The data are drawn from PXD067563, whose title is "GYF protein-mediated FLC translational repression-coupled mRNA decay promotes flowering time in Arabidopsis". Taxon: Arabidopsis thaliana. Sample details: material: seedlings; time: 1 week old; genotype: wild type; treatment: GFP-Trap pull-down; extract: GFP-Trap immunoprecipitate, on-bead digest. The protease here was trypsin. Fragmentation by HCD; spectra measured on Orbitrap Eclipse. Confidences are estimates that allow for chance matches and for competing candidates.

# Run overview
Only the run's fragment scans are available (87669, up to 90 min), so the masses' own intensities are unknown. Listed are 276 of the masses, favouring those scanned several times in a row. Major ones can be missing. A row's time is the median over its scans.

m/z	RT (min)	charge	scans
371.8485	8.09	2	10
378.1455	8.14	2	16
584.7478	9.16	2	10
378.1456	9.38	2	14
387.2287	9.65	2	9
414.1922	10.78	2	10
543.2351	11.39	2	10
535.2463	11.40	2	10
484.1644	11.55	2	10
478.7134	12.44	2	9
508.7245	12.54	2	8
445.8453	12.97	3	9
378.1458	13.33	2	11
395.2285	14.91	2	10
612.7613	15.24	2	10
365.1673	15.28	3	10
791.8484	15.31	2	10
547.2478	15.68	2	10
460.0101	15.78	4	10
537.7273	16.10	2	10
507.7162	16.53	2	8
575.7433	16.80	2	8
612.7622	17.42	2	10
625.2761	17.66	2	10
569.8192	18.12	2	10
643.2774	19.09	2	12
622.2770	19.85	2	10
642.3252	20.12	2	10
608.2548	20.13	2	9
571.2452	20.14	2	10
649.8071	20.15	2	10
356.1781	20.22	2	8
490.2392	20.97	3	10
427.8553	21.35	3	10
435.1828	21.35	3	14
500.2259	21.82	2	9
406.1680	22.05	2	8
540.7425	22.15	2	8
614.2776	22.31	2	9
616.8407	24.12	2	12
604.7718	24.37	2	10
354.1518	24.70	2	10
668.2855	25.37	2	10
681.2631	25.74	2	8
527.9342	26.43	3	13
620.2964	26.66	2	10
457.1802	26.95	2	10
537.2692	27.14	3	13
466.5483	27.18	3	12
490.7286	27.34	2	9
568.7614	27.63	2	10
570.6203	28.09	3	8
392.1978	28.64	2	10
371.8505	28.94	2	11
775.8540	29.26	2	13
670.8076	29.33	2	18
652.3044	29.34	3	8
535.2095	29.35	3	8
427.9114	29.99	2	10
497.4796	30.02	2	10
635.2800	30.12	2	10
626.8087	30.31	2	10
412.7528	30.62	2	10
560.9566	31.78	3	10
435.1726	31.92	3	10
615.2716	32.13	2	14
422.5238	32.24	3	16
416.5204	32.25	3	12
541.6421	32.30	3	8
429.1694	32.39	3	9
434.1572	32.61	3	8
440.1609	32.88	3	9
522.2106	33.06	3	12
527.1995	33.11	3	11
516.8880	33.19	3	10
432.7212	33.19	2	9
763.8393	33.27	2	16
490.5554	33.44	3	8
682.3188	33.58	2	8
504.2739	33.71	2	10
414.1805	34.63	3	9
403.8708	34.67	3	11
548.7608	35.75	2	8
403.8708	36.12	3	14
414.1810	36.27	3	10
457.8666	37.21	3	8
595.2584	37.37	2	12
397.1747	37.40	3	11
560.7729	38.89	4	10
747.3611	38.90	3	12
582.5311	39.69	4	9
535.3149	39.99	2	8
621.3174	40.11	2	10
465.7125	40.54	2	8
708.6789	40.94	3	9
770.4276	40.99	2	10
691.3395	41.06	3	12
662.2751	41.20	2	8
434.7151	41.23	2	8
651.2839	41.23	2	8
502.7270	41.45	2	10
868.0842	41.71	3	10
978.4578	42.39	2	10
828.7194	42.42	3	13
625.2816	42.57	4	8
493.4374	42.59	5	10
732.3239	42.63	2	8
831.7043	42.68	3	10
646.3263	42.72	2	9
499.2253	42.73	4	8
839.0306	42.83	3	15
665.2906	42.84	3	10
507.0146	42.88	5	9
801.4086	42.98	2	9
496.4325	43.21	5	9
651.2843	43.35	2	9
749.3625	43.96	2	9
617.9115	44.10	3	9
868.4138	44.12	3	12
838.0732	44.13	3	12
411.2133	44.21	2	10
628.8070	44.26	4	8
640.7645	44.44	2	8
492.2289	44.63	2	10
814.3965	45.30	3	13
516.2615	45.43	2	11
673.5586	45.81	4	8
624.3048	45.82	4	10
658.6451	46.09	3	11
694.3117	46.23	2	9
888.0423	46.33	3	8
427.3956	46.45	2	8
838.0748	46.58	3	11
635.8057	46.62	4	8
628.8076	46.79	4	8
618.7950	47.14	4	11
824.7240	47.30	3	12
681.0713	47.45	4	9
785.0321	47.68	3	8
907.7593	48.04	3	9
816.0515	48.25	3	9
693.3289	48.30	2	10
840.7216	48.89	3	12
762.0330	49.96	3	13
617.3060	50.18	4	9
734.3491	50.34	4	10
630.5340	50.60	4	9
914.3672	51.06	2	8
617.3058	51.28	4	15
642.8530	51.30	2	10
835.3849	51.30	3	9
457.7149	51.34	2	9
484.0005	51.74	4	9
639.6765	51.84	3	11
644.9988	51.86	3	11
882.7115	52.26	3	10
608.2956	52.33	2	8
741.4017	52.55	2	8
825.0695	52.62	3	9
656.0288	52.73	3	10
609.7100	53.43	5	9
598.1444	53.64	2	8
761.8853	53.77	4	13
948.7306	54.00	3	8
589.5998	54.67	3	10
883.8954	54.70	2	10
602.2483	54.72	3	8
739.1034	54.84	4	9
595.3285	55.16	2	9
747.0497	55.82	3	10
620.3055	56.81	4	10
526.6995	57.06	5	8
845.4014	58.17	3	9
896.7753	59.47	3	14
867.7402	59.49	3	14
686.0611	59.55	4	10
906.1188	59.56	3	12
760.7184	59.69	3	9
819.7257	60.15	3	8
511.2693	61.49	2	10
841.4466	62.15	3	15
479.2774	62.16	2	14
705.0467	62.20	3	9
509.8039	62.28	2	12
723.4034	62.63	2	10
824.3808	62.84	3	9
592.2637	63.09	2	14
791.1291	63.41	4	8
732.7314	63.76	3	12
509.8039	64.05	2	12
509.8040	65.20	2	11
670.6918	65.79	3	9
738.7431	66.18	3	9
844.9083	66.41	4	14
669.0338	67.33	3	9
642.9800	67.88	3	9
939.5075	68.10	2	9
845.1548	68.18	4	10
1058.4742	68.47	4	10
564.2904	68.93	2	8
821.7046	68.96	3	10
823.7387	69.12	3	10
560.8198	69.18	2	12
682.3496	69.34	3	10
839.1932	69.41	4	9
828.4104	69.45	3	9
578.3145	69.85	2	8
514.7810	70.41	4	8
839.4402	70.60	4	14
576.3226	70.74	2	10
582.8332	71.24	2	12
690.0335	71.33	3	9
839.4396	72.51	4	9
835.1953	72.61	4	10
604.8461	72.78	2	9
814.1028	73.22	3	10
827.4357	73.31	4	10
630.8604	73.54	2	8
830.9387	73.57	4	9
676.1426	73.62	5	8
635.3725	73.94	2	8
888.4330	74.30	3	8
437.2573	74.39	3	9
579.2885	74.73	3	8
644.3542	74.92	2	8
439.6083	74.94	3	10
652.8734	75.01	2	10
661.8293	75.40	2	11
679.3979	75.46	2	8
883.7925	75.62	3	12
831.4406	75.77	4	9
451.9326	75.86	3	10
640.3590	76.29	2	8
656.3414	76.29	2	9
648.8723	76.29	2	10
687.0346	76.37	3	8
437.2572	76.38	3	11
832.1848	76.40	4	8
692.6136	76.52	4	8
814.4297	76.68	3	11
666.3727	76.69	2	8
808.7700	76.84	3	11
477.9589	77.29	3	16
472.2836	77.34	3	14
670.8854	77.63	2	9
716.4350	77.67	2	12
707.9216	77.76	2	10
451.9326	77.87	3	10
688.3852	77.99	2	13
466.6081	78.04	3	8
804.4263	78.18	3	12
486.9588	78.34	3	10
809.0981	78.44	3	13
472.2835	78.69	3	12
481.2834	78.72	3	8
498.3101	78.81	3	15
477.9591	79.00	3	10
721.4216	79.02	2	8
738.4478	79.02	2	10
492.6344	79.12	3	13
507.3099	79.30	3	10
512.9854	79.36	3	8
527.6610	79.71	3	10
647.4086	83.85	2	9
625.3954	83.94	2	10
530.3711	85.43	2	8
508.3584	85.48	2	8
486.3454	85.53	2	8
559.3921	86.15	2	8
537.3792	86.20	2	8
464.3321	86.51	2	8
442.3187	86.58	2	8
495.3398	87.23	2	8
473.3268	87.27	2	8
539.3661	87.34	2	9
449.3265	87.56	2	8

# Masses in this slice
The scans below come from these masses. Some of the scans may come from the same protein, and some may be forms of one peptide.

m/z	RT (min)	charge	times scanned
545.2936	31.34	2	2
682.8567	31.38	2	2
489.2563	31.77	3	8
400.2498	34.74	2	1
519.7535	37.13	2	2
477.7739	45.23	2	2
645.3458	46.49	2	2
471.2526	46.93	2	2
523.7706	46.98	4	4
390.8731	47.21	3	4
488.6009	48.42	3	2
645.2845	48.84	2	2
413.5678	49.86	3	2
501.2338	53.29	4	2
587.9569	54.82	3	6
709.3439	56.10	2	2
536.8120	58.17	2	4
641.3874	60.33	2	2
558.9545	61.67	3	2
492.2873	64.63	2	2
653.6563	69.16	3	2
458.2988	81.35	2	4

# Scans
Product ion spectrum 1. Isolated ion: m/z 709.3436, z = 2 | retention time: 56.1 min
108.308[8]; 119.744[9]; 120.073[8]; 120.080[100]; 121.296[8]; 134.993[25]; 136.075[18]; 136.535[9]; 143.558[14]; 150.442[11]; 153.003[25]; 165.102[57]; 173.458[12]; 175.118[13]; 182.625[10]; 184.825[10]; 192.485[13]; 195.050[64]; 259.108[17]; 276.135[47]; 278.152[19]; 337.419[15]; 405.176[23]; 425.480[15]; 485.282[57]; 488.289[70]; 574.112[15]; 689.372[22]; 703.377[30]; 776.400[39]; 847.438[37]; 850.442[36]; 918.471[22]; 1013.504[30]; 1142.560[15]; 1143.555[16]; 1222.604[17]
Possible identities:
- FQEYFSGAPLMK - 99%
From: Probable pre-mRNA-splicing factor ATP-dependent RNA helicase DEAH3 (At2g47250, O22899)
Ion assignments: y2+ = 278.152 | y4+ = 488.289 | y7+ = 703.377 | y8+ = 850.442 | y9+ = 1013.504 | y10+ = 1142.560 | b2+ = 276.135 | b3+ = 405.176 | b2-NH3+ = 259.108 | Imm-F = 120.080 | Imm-Y = 136.075 | y10+ 13C = 1143.555

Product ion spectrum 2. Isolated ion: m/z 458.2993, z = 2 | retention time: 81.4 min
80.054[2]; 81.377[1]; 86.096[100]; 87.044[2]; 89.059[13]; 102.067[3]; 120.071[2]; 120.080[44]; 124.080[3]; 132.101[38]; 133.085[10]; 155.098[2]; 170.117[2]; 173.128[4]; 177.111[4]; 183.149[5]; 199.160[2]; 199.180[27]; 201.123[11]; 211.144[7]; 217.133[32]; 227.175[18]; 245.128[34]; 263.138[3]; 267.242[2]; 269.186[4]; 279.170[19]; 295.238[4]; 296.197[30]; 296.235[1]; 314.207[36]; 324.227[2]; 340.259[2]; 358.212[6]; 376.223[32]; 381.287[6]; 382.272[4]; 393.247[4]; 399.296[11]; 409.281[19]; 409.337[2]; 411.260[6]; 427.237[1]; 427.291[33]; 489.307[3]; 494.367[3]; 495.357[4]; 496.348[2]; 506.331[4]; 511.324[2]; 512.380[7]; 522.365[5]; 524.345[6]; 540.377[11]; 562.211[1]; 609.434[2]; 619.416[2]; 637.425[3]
Possible identities:
- ILSLLPFL - 99%
From: Small ribosomal subunit protein bS18c (rps18, P56807)
Ion assignments: y1+ = 132.101 | y2+ = 279.170 | y3+ = 376.223 | y4+ = 489.307 | b2+ = 227.175 | b3+ = 314.207 | b4+ = 427.291 | b5+ = 540.377 | b6+ = 637.425 | y3-H2O+ = 358.212 | b3-H2O+ = 296.197 | b4-H2O+ = 409.281 | b5-H2O+ = 522.365 | b6-H2O+ = 619.416 | a2+ = 199.180 | a4+ = 399.296 | a5+ = 512.380 | a6+ = 609.434 | LS-CO internal = 173.128 | LP-CO internal = 183.149 | LS internal = 201.123 | LP internal = 211.144 | PF-CO internal = 217.133 | PF internal = 245.128 | LLP internal = 324.227 | SLLP internal = 411.260 | Imm-L/I = 86.096 | Imm-F = 120.080

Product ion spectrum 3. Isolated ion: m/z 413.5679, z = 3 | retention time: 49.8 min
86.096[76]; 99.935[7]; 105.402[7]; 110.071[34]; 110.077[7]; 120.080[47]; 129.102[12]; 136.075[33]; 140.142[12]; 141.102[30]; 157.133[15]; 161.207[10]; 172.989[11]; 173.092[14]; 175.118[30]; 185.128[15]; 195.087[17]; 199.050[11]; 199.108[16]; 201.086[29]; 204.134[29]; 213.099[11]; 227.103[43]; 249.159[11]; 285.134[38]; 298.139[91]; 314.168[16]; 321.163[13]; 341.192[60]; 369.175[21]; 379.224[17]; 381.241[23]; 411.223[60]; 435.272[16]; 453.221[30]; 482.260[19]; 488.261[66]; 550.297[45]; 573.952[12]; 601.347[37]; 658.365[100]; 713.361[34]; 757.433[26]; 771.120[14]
Possible identities:
- APEALVGLFHGK - 99%
From: NADP-dependent alkenal double bond reductase P2 (P2, Q39173) (or a close relative)
Ion assignments: y2+ = 204.134 | y3+ = 341.192 | y4+ = 488.261 | y5+ = 601.347 | y6+ = 658.365 | y7+ = 757.433 | y7++ = 379.224 | b3+ = 298.139 | b4+ = 369.175 | b5+ = 482.260 | y1-H2O+ = 129.102 | a2+ = 141.102 | AL-CO internal = 157.133 | EA-CO internal = 173.092 | AL internal = 185.128 | HG internal = 195.087 | PE-CO internal = 199.108 | EA internal = 201.086 | PE internal = 227.103 | FH internal = 285.134 | EAL internal = 314.168 | PEAL internal = 411.223 | Imm-L/I = 86.096 | Imm-H = 110.071 | Imm-F = 120.080

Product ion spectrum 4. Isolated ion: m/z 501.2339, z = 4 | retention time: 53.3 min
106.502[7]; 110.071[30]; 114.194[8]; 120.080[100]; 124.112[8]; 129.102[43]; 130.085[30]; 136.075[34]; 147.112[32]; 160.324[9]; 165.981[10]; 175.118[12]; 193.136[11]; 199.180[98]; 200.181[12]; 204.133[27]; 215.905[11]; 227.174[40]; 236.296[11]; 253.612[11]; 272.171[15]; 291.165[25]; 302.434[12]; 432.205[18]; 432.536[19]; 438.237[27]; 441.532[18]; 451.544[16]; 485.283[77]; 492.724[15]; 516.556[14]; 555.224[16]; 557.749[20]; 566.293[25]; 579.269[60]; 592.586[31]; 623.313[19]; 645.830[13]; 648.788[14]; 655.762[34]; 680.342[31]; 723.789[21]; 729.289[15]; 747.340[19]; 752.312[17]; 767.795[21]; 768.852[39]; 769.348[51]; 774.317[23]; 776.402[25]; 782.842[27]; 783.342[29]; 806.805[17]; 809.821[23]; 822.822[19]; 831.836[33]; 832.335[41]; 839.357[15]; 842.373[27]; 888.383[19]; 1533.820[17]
Possible identities: not identified

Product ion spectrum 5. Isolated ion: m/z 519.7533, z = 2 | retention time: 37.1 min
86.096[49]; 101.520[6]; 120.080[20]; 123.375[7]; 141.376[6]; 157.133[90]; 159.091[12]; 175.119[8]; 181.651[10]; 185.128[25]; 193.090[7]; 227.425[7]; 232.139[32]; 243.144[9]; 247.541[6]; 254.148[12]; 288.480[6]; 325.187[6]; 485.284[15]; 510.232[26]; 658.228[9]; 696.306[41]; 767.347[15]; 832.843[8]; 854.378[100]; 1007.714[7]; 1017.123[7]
Possible identities:
- AISAWYDGR - 99%
From: Starch synthase 3, chloroplastic/amyloplastic (SS3, F4IAG2)
Ion assignments: y1+ = 175.119 | y2+ = 232.139 | y4+ = 510.232 | y5+ = 696.306 | y6+ = 767.347 | y7+ = 854.378 | b2+ = 185.128 | b3-H2O+ = 254.148 | b4-H2O+ = 325.187 | a2+ = 157.133 | Imm-L/I = 86.096 | Imm-W = 159.091

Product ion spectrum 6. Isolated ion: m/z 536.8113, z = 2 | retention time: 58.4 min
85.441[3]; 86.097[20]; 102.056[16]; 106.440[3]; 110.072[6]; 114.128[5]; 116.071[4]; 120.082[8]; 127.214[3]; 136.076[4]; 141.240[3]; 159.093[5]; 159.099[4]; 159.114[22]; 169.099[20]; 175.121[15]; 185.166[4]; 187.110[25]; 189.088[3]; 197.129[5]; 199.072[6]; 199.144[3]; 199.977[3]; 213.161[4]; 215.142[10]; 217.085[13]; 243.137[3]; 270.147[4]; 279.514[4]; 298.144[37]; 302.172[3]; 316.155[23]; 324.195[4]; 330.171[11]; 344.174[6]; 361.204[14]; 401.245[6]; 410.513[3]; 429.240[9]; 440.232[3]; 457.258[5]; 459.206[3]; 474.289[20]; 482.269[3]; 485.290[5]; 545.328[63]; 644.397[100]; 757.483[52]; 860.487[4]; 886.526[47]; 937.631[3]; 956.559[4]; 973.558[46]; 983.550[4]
Possible identities:
- VSEIVALWR - 99%
From: Coatomer subunit beta'-2 (At1g52360, Q9C827) (or a close relative)
Ion assignments: y1+ = 175.121 | y2+ = 361.204 | y3+ = 474.289 | y4+ = 545.328 | y5+ = 644.397 | y6+ = 757.483 | y7+ = 886.526 | y8+ = 973.558 | b2+ = 187.110 | b3+ = 316.155 | b4+ = 429.240 | y2-NH3+ = 344.174 | y3-NH3+ = 457.258 | b2-H2O+ = 169.099 | b3-H2O+ = 298.144 | a2+ = 159.114 | a4+ = 401.245 | IV-CO internal = 185.166 | SE-CO internal = 189.088 | SE-H2O internal = 199.072 | IV internal = 213.161 | EI-CO internal = 215.142 | SE internal = 217.085 | EI internal = 243.137 | SEI internal = 330.171 | Imm-L/I = 86.097 | Imm-E = 102.056 | Imm-W = 159.093

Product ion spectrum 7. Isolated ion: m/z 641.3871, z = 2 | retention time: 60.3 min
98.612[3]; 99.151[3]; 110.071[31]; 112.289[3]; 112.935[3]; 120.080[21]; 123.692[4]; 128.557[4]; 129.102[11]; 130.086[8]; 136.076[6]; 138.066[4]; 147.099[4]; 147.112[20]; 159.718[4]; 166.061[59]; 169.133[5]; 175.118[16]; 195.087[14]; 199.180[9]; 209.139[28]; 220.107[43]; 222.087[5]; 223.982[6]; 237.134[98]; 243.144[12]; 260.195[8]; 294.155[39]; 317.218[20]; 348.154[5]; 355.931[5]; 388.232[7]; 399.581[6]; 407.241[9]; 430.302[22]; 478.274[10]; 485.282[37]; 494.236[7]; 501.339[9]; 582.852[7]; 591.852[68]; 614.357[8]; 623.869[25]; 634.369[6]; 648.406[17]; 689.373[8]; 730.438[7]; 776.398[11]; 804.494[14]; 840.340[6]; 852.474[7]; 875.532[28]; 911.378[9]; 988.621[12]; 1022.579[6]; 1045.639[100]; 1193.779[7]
Possible identities:
- VHGLAGVFALGLK - 99%
From: Glycine dehydrogenase (decarboxylating) 2, mitochondrial (GLDP2, O80988)
Ion assignments: y1+ = 147.112 | y2+ = 260.195 | y3+ = 317.218 | y4+ = 430.302 | y5+ = 501.339 | y6+ = 648.406 | y8+ = 804.494 | y9+ = 875.532 | y10+ = 988.621 | y11+ = 1045.639 | y12++ = 591.852 | b2+ = 237.134 | b3+ = 294.155 | b4+ = 407.241 | b5+ = 478.274 | b7+ = 634.369 | b9+ = 852.474 | b11+ = 1022.579 | y1-H2O+ = 129.102 | y1-NH3+ = 130.086 | y7-NH3+ = 730.438 | a2+ = 209.139 | HG internal = 195.087 | Imm-H = 110.071 | Imm-F = 120.080

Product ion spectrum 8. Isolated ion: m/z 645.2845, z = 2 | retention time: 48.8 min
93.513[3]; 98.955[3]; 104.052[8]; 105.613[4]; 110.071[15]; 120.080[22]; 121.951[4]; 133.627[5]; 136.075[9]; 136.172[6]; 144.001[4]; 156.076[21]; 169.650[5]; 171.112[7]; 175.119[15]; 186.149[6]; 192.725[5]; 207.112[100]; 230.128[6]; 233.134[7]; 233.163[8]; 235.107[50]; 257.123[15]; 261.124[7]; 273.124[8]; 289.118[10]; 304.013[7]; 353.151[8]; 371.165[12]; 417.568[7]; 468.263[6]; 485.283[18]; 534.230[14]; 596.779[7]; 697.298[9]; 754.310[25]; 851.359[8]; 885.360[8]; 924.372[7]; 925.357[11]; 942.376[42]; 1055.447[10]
Possible identities:
- SFIGMGYYNTH - 99%
From: Glycine dehydrogenase (decarboxylating) 2, mitochondrial (GLDP2, O80988) (or a close relative)
Ion assignments: y1+ = 156.076 | y2+ = 257.123 | y3+ = 371.165 | y4+ = 534.230 | y5+ = 697.298 | y6+ = 754.310 | y7+ = 885.360 | y8+ = 942.376 | y9+ = 1055.447 | b2+ = 235.107 | y3-H2O+ = 353.151 | y8-H2O+ = 924.372 | y8-NH3+ = 925.357 | a2+ = 207.112 | IG internal = 171.112 | Imm-M = 104.052 | Imm-H = 110.071 | Imm-F = 120.080 | Imm-Y = 136.075

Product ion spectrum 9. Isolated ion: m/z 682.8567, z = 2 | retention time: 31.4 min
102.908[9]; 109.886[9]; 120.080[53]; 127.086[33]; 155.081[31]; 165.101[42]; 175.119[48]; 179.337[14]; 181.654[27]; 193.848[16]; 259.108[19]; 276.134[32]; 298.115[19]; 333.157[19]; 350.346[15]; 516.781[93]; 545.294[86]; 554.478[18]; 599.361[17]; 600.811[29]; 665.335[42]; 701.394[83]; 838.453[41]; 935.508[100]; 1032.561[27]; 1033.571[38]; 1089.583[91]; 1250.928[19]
Possible identities:
- FQGPPHGIQVER - 99%
From: Ribulose bisphosphate carboxylase large chain (rbcL, O03042)
Ion assignments: y1+ = 175.119 | y6+ = 701.394 | y7+ = 838.453 | y8+ = 935.508 | y9+ = 1032.561 | y9++ = 516.781 | y10+ = 1089.583 | y10++ = 545.294 | b2+ = 276.134 | b3+ = 333.157 | y11-NH3++ = 600.811 | b2-NH3+ = 259.108 | GP-CO internal = 127.086 | GP internal = 155.081 | Imm-F = 120.080

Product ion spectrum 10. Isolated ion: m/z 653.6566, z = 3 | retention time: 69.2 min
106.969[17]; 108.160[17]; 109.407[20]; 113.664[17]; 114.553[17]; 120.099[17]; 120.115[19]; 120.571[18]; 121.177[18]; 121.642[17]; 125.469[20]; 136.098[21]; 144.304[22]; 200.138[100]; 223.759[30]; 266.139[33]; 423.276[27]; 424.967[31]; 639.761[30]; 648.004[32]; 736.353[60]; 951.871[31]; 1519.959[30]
Possible identities: unassigned

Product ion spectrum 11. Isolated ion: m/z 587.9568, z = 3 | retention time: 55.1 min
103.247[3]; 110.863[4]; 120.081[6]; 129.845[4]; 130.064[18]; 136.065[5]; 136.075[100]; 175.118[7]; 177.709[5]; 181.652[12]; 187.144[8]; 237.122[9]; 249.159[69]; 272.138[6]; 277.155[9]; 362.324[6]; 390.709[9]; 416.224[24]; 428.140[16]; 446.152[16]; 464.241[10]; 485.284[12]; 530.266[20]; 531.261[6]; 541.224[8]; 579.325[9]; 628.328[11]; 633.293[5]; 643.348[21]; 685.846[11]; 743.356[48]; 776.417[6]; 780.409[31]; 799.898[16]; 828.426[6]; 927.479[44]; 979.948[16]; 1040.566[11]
Possible identities:
- YLDDNTIFHLNPSGR - 99%
From: S-adenosylmethionine synthase 3 (METK3, Q9SJL8)
Ion assignments: y1+ = 175.118 | y4+ = 416.224 | y5+ = 530.266 | y6+ = 643.348 | y7+ = 780.409 | y7++ = 390.709 | y8+ = 927.479 | y8++ = 464.241 | y9+ = 1040.566 | y11++ = 628.328 | y12++ = 685.846 | y13++ = 743.356 | y14++ = 799.898 | b2+ = 277.155 | a2+ = 249.159 | DDNT internal = 446.152 | Imm-F = 120.081 | Imm-Y = 136.075

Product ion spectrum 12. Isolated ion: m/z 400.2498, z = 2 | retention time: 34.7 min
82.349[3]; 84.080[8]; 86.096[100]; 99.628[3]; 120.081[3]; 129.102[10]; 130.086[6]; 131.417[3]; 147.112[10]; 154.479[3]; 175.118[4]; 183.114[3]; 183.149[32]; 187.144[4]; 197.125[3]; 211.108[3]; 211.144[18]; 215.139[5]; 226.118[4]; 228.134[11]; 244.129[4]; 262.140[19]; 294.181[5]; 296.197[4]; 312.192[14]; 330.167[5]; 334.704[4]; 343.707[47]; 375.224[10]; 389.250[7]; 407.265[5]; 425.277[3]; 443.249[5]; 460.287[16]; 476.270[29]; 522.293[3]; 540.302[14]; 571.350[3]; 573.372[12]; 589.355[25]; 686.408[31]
Possible identities:
- IPLTLDK - 99%
From: Phosphoglucan phosphatase DSP4, chloroplastic (DSP4, Q9FEB5)
Ion assignments: y1+ = 147.112 | y2+ = 262.140 | y3+ = 375.224 | y4+ = 476.270 | y5+ = 589.355 | y6+ = 686.408 | y6++ = 343.707 | b2+ = 211.144 | b4+ = 425.277 | y1-H2O+ = 129.102 | y1-NH3+ = 130.086 | y2-H2O+ = 244.129 | y5-H2O+ = 571.350 | y6-H2O++ = 334.704 | b4-H2O+ = 407.265 | a2+ = 183.149 | LT-CO internal = 187.144 | LT internal = 215.139 | PLT-H2O internal = 294.181 | PLT internal = 312.192 | TLD internal = 330.167 | LTLD internal = 443.249 | PLTLD internal = 540.302 | Imm-K-NH3 = 84.080 | Imm-L/I = 86.096

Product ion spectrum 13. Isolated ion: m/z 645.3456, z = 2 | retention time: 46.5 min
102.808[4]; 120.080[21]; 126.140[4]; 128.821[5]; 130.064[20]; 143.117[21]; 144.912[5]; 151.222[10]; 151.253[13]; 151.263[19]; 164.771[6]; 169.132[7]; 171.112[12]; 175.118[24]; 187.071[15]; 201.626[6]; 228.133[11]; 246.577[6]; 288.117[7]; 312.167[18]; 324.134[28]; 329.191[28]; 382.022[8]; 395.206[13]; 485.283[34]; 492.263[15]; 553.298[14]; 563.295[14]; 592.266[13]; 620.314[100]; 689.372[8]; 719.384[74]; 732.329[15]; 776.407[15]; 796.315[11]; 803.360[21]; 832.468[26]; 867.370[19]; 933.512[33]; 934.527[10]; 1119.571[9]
Possible identities:
- GLGETLVGAYPGR - 99%
From: Alpha-glucan water dikinase 1, chloroplastic (GWD1, Q9SAC6) (or a close relative)
Ion assignments: y1+ = 175.118 | y3+ = 329.191 | y4+ = 492.263 | y5+ = 563.295 | y6+ = 620.314 | y7+ = 719.384 | y8+ = 832.468 | y9+ = 933.512 | y11+ = 1119.571 | b2+ = 171.112 | b3+ = 228.133 | y3-NH3+ = 312.167 | b6-H2O+ = 553.298 | a2+ = 143.117 | GE internal = 187.071 | GET internal = 288.117

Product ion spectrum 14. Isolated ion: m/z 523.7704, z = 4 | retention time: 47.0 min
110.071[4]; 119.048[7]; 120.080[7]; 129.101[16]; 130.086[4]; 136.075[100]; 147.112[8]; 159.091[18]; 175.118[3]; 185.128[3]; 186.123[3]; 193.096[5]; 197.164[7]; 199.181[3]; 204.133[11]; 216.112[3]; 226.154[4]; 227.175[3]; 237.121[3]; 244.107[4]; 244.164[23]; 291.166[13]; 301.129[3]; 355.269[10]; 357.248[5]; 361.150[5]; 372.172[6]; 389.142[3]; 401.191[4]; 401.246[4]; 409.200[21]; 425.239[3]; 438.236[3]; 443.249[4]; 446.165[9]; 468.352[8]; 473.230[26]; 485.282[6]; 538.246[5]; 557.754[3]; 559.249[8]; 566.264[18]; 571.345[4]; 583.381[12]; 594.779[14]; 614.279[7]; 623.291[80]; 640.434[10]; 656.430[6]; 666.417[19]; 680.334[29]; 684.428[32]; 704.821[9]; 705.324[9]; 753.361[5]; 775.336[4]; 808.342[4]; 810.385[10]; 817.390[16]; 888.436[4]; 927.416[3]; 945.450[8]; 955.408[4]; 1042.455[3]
Possible identities:
- KIIIDTYGGWGAHGGGAFSGK - 99%
From: S-adenosylmethionine synthase 3 (METK3, Q9SJL8) (or a close relative)
Ion assignments: y1+ = 147.112 | y2+ = 204.133 | y3+ = 291.166 | y4+ = 438.236 | y8+ = 680.334 | y9+ = 817.390 | y9++ = 409.200 | y10+ = 888.436 | y11+ = 945.450 | y11++ = 473.230 | y12++ = 566.264 | y13++ = 594.779 | y14++ = 623.291 | y15++ = 704.821 | b3+ = 355.269 | b4+ = 468.352 | b5+ = 583.381 | b6+ = 684.428 | y1-H2O+ = 129.101 | y1-NH3+ = 130.086 | y2-H2O+ = 186.123 | y12-NH3++ = 557.754 | y14-H2O++ = 614.279 | b6-H2O+ = 666.417 | a6+ = 656.430 | II-CO internal = 199.181 | GW-CO internal = 216.112 | II internal = 227.175 | GW internal = 244.107 | GGW internal = 301.129 | IIDT internal = 443.249 | Imm-H = 110.071 | Imm-F = 120.080 | Imm-Y = 136.075 | Imm-W = 159.091 | y15++ 13C = 705.324

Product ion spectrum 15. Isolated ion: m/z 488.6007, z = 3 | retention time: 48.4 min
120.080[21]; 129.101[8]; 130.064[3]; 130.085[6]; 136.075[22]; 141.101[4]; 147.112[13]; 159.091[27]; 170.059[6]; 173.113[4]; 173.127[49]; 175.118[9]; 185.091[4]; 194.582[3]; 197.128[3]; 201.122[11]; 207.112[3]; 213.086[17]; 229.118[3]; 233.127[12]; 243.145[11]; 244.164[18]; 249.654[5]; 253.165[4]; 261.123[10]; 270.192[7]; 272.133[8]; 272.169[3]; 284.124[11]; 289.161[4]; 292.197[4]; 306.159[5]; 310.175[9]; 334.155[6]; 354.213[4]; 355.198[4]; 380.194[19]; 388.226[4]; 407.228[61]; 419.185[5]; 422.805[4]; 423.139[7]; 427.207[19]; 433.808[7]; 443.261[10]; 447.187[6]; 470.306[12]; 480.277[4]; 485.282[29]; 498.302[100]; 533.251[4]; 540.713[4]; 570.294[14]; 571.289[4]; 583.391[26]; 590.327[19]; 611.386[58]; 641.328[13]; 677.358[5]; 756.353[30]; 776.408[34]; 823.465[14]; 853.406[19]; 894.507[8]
Possible identities:
- IRVELPDAYPYK - 99%
From: Ubiquitin-conjugating enzyme E2 4 (UBC4, P42748) (or a close relative)
Ion assignments: y1+ = 147.112 | y2+ = 310.175 | y3+ = 407.228 | y4+ = 570.294 | y5+ = 641.328 | y6+ = 756.353 | y7+ = 853.406 | y7++ = 427.207 | b2+ = 270.192 | b4+ = 498.302 | b4++ = 249.654 | b5+ = 611.386 | b7+ = 823.465 | b8+ = 894.507 | y1-H2O+ = 129.101 | y1-NH3+ = 130.085 | b2-NH3+ = 253.165 | a4+ = 470.306 | a5+ = 583.391 | PD-CO internal = 185.091 | VE-CO internal = 201.122 | PD internal = 213.086 | VE internal = 229.118 | YP-CO internal = 233.127 | YP internal = 261.123 | PDA internal = 284.124 | PDAY internal = 447.187 | Imm-Y = 136.075

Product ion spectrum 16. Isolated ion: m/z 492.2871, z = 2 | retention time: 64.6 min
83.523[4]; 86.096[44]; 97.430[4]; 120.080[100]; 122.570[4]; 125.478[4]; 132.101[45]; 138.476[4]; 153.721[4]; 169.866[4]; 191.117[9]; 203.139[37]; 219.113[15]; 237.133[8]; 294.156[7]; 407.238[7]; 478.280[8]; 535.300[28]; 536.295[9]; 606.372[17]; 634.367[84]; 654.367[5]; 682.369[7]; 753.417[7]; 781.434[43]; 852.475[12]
Compared with scan 7, the neutral mass is about 298.20 Da lighter. Recurring here: scan 7's b2+, b3+, b4+, b5+, b7+ and b9+. Moved by the same mass: that scan's y4+ to 132.101 (y1+ here), y5+ to 203.139 (y2+ here).
Possible identities:
- VHGLAGVFAL - 99%
From: Glycine dehydrogenase (decarboxylating) 2, mitochondrial (GLDP2, O80988)
Ion assignments: y1+ = 132.101 | y2+ = 203.139 | b2+ = 237.133 | b3+ = 294.156 | b4+ = 407.238 | b5+ = 478.280 | b6+ = 535.300 | b7+ = 634.367 | b8+ = 781.434 | b9+ = 852.475 | a7+ = 606.372 | FA-CO internal = 191.117 | FA internal = 219.113 | Imm-L/I = 86.096 | Imm-F = 120.080

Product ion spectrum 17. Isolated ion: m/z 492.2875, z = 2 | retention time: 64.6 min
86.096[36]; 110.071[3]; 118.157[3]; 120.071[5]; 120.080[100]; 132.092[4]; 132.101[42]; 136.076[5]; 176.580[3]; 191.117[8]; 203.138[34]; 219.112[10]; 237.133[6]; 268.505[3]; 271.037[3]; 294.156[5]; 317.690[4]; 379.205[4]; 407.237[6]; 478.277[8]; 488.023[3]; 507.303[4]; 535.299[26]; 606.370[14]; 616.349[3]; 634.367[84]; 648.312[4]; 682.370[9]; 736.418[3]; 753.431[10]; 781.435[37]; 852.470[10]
Same precursor as scan 16 and at about the same time. Recurring here: scan 16's b4+, b5+, b6+, b7+, b8+, b9+, y1+ and y2+.
Possible identities:
- VHGLAGVFAL - 99%
From: Glycine dehydrogenase (decarboxylating) 2, mitochondrial (GLDP2, O80988)
Ion assignments: y1+ = 132.101 | y2+ = 203.138 | b2+ = 237.133 | b3+ = 294.156 | b4+ = 407.237 | b5+ = 478.277 | b6+ = 535.299 | b7+ = 634.367 | b7++ = 317.690 | b8+ = 781.435 | b9+ = 852.470 | b7-H2O+ = 616.349 | a6+ = 507.303 | a7+ = 606.370 | FA-CO internal = 191.117 | FA internal = 219.112 | HGLA internal = 379.205 | Imm-L/I = 86.096 | Imm-H = 110.071 | Imm-F = 120.080

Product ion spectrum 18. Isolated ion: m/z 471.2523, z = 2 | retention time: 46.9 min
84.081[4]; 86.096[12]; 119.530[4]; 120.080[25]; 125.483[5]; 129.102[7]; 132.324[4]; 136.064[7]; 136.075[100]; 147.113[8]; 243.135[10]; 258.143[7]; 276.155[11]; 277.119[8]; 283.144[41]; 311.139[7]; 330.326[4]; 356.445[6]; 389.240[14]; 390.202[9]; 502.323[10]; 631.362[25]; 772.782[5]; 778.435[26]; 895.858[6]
Possible identities:
- YFEILEK - 99%
From: Probable pre-mRNA-splicing factor ATP-dependent RNA helicase DEAH3 (At2g47250, O22899)
Ion assignments: y1+ = 147.113 | y2+ = 276.155 | y3+ = 389.240 | y4+ = 502.323 | y5+ = 631.362 | y6+ = 778.435 | b2+ = 311.139 | y1-H2O+ = 129.102 | y2-H2O+ = 258.143 | a2+ = 283.144 | EI internal = 243.135 | FE internal = 277.119 | FEI internal = 390.202 | Imm-K-NH3 = 84.081 | Imm-L/I = 86.096 | Imm-F = 120.080 | Imm-Y = 136.075

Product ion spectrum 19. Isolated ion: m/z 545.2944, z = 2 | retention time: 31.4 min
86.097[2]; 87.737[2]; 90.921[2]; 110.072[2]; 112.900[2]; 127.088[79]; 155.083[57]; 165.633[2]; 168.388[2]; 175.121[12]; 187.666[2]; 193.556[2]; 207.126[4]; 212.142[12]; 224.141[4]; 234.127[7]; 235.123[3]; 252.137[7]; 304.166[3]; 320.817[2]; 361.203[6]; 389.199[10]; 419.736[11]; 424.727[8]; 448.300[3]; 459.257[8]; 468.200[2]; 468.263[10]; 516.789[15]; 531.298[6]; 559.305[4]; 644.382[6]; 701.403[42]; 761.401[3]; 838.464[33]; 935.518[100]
Relative to scan 9, this peptide measures about 275.12 Da lighter. Shared peaks include scan 9's y1+, y6+, y7+, y8+ and y9++.
Possible identities:
- GPPHGIQVER - 99%
From: Ribulose bisphosphate carboxylase large chain (rbcL, O03042)
Ion assignments: y1+ = 175.121 | y2+ = 304.166 | y4+ = 531.298 | y5+ = 644.382 | y6+ = 701.403 | y7+ = 838.464 | y7++ = 419.736 | y8+ = 935.518 | y8++ = 468.263 | y9++ = 516.789 | b2+ = 155.083 | b3+ = 252.137 | b4+ = 389.199 | b6+ = 559.305 | y8-H2O++ = 459.257 | b3-H2O+ = 234.127 | a2+ = 127.088 | a3+ = 224.141 | a4+ = 361.203 | PH-CO internal = 207.126 | PH internal = 235.123 | Imm-L/I = 86.097 | Imm-H = 110.072

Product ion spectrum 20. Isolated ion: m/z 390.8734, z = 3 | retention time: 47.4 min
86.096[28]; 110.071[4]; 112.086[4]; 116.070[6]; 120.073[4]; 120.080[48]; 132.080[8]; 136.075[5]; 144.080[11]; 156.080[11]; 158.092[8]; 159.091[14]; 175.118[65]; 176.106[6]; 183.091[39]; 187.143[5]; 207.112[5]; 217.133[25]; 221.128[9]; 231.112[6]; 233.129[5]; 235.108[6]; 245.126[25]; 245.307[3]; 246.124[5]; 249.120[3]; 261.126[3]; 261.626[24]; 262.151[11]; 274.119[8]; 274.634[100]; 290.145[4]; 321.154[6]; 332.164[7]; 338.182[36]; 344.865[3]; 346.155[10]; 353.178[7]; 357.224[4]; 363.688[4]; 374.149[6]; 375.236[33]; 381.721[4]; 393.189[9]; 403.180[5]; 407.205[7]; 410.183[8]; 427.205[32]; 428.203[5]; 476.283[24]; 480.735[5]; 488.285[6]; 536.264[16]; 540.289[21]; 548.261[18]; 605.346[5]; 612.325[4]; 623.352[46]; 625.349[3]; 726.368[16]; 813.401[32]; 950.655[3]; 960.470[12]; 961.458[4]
Possible identities:
- IPFSWIHDR - 99%
From: Stearoyl-[acyl-carrier-protein] 9-desaturase 7, chloroplastic (FAB2, O22832)
Ion assignments: y1+ = 175.118 | y2+ = 290.145 | y3+ = 427.205 | y4+ = 540.289 | y5+ = 726.368 | y5++ = 363.688 | y6+ = 813.401 | y6++ = 407.205 | y7+ = 960.470 | y7++ = 480.735 | y8+++ = 353.178 | y1-NH3+ = 158.092 | PFS internal = 332.164 | Imm-L/I = 86.096 | Imm-H = 110.071 | Imm-R-NH3 = 112.086 | Imm-F = 120.080 | Imm-W = 159.091

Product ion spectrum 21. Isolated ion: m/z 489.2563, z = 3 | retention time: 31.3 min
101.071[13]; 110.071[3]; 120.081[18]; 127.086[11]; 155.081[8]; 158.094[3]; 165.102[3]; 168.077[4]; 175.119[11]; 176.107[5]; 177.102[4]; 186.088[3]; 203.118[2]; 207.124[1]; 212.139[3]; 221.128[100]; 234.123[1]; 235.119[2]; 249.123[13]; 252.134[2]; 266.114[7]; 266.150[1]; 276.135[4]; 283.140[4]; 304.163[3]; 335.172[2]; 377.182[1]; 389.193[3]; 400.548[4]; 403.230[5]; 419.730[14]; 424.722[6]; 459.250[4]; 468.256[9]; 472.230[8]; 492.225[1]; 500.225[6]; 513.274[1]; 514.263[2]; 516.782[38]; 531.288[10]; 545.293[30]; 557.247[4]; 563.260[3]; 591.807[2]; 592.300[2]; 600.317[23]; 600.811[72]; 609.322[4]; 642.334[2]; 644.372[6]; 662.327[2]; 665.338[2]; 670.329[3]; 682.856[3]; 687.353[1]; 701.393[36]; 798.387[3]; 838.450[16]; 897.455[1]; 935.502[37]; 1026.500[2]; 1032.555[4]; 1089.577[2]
Compared with scan 9, the neutral mass is about 101.05 Da heavier. Shared peaks include scan 9's y1+, y6+, y7+, y8+, y9+, y9++, y10+ and y10++. Shifted by that mass: that scan's b2+ to 377.182 (b3+ here).
Possible identities:
- TFQGPPHGIQVER - 99%
From: Ribulose bisphosphate carboxylase large chain (rbcL, O03042)
Ion assignments: y1+ = 175.119 | y2+ = 304.163 | y3+ = 403.230 | y4+ = 531.288 | y4++ = 266.150 | y5+ = 644.372 | y6+ = 701.393 | y7+ = 838.450 | y7++ = 419.730 | y8+ = 935.502 | y8++ = 468.256 | y9+ = 1032.555 | y9++ = 516.782 | y10+ = 1089.577 | y10++ = 545.293 | y11++ = 609.322 | y12++ = 682.856 | b2+ = 249.123 | b3+ = 377.182 | y1-NH3+ = 158.094 | y4-H2O+ = 513.274 | y4-NH3+ = 514.263 | y8-H2O++ = 459.250 | y11-H2O++ = 600.317 | y11-NH3++ = 600.811 | a2+ = 221.128 | GP-CO internal = 127.086 | GP internal = 155.081 | QG internal = 186.088 | PH-CO internal = 207.124 | PH internal = 235.119 | GPP internal = 252.134 | FQ internal = 276.135 | QGP internal = 283.140 | GPPH internal = 389.193 | Imm-Q = 101.071 | Imm-H = 110.071 | Imm-F = 120.081

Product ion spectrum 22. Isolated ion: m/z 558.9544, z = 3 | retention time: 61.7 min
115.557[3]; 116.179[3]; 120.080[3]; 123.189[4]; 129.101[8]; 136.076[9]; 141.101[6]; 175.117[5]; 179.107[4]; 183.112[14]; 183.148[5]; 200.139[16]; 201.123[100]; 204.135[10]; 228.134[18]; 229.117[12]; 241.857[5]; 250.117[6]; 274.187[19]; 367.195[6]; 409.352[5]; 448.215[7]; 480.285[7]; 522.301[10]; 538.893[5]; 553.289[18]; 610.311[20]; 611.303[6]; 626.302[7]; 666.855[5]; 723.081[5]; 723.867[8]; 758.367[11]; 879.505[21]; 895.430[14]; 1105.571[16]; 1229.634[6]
Possible identities:
- DLNINPLHYDLYGK - 99%
From: Formate--tetrahydrofolate ligase (THFS, Q9SPK5)
Ion assignments: y2+ = 204.135 | y3+ = 367.195 | y4+ = 480.285 | y6+ = 758.367 | y7+ = 895.430 | y7++ = 448.215 | y9+ = 1105.571 | y9++ = 553.289 | y10++ = 610.311 | y11++ = 666.855 | y12++ = 723.867 | b2+ = 229.117 | y1-H2O+ = 129.101 | a2+ = 201.123 | LN-CO internal = 200.139 | LN internal = 228.134 | Imm-Y = 136.076

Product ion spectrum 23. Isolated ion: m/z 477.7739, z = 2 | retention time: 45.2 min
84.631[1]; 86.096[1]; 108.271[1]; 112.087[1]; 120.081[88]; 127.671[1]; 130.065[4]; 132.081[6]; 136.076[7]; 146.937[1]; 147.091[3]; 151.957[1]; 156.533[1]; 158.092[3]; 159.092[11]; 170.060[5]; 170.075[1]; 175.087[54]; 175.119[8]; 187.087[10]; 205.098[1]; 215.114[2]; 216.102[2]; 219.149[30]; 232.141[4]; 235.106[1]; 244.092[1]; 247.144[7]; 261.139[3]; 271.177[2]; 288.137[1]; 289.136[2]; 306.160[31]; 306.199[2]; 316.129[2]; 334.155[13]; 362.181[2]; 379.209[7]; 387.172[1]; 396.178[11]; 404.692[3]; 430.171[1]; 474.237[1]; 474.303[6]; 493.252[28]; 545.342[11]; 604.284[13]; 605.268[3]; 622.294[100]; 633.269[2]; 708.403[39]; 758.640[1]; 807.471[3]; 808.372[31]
Possible identities:
- FVYASVLR - 98%
From: Cytochrome b-c1 complex subunit Rieske-1, mitochondrial (UCR1-1, Q94JS0) (or a close relative)
Ion assignments: y1+ = 175.119 | y4+ = 474.303 | y5+ = 545.342 | y6+ = 708.403 | y7+ = 807.471 | b2+ = 247.144 | y1-NH3+ = 158.092 | y2-NH3+ = 271.177 | a2+ = 219.149 | Imm-L/I = 86.096 | Imm-R-NH3 = 112.087 | Imm-F = 120.081 | Imm-Y = 136.076
Likely also present: FWENFGR (2+), giving y2+ = 232.141 | b2+ = 334.155 | y3+ = 379.209 | y4+ = 493.252 | y5+ = 622.294 | y6+ = 808.372

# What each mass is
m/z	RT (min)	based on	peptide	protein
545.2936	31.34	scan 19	GPPHGIQVER	rbcL
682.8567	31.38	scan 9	FQGPPHGIQVER	rbcL
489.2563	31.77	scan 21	TFQGPPHGIQVER	rbcL
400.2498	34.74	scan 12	IPLTLDK	DSP4
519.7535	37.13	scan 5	AISAWYDGR	SS3
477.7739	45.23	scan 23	FVYASVLR	UCR1-1 (or a close relative)
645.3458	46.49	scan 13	GLGETLVGAYPGR	GWD1 (or a close relative)
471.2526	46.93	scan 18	YFEILEK	At2g47250
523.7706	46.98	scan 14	KIIIDTYGGWGAHGGGAFSGK	METK3 (or a close relative)
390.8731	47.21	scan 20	IPFSWIHDR	FAB2
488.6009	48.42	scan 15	IRVELPDAYPYK	UBC4 (or a close relative)
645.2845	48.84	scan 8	SFIGMGYYNTH	GLDP2 (or a close relative)
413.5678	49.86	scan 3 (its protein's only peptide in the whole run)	APEALVGLFHGK	P2 (or a close relative) (rests on one peptide)
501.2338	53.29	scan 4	not assigned	-
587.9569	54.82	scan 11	YLDDNTIFHLNPSGR	METK3
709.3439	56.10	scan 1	FQEYFSGAPLMK	At2g47250
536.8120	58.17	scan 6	VSEIVALWR	At1g52360 (or a close relative)
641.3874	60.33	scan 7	VHGLAGVFALGLK	GLDP2
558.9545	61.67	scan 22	DLNINPLHYDLYGK	THFS
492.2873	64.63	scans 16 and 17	VHGLAGVFAL	GLDP2
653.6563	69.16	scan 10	not assigned	-
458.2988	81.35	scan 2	ILSLLPFL	rps18

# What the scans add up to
- Scans 1 and 18: 2 peptides of Probable pre-mRNA-splicing factor ATP-dependent RNA helicase DEAH3 (At2g47250, O22899). These scans cover residues 55-61 and 231-242 of its 729 residues.
- Scans 7, 8, 16 and 17: 3 peptides of Glycine dehydrogenase (decarboxylating) 2, mitochondrial (GLDP2, O80988). These scans cover residues 156-166 and 437-449 of its 1044 residues. 1 of the peptides could also come from a close relative.
- Scans 9, 19 and 21: 3 peptides of Ribulose bisphosphate carboxylase large chain (rbcL, O03042). These scans cover residues 147-159 of its 479 residues.
- Scans 11 and 14: 2 peptides of S-adenosylmethionine synthase 3 (METK3, Q9SJL8). These scans cover residues 223-237 and 253-273 of its 390 residues. 1 of the peptides could also come from a close relative.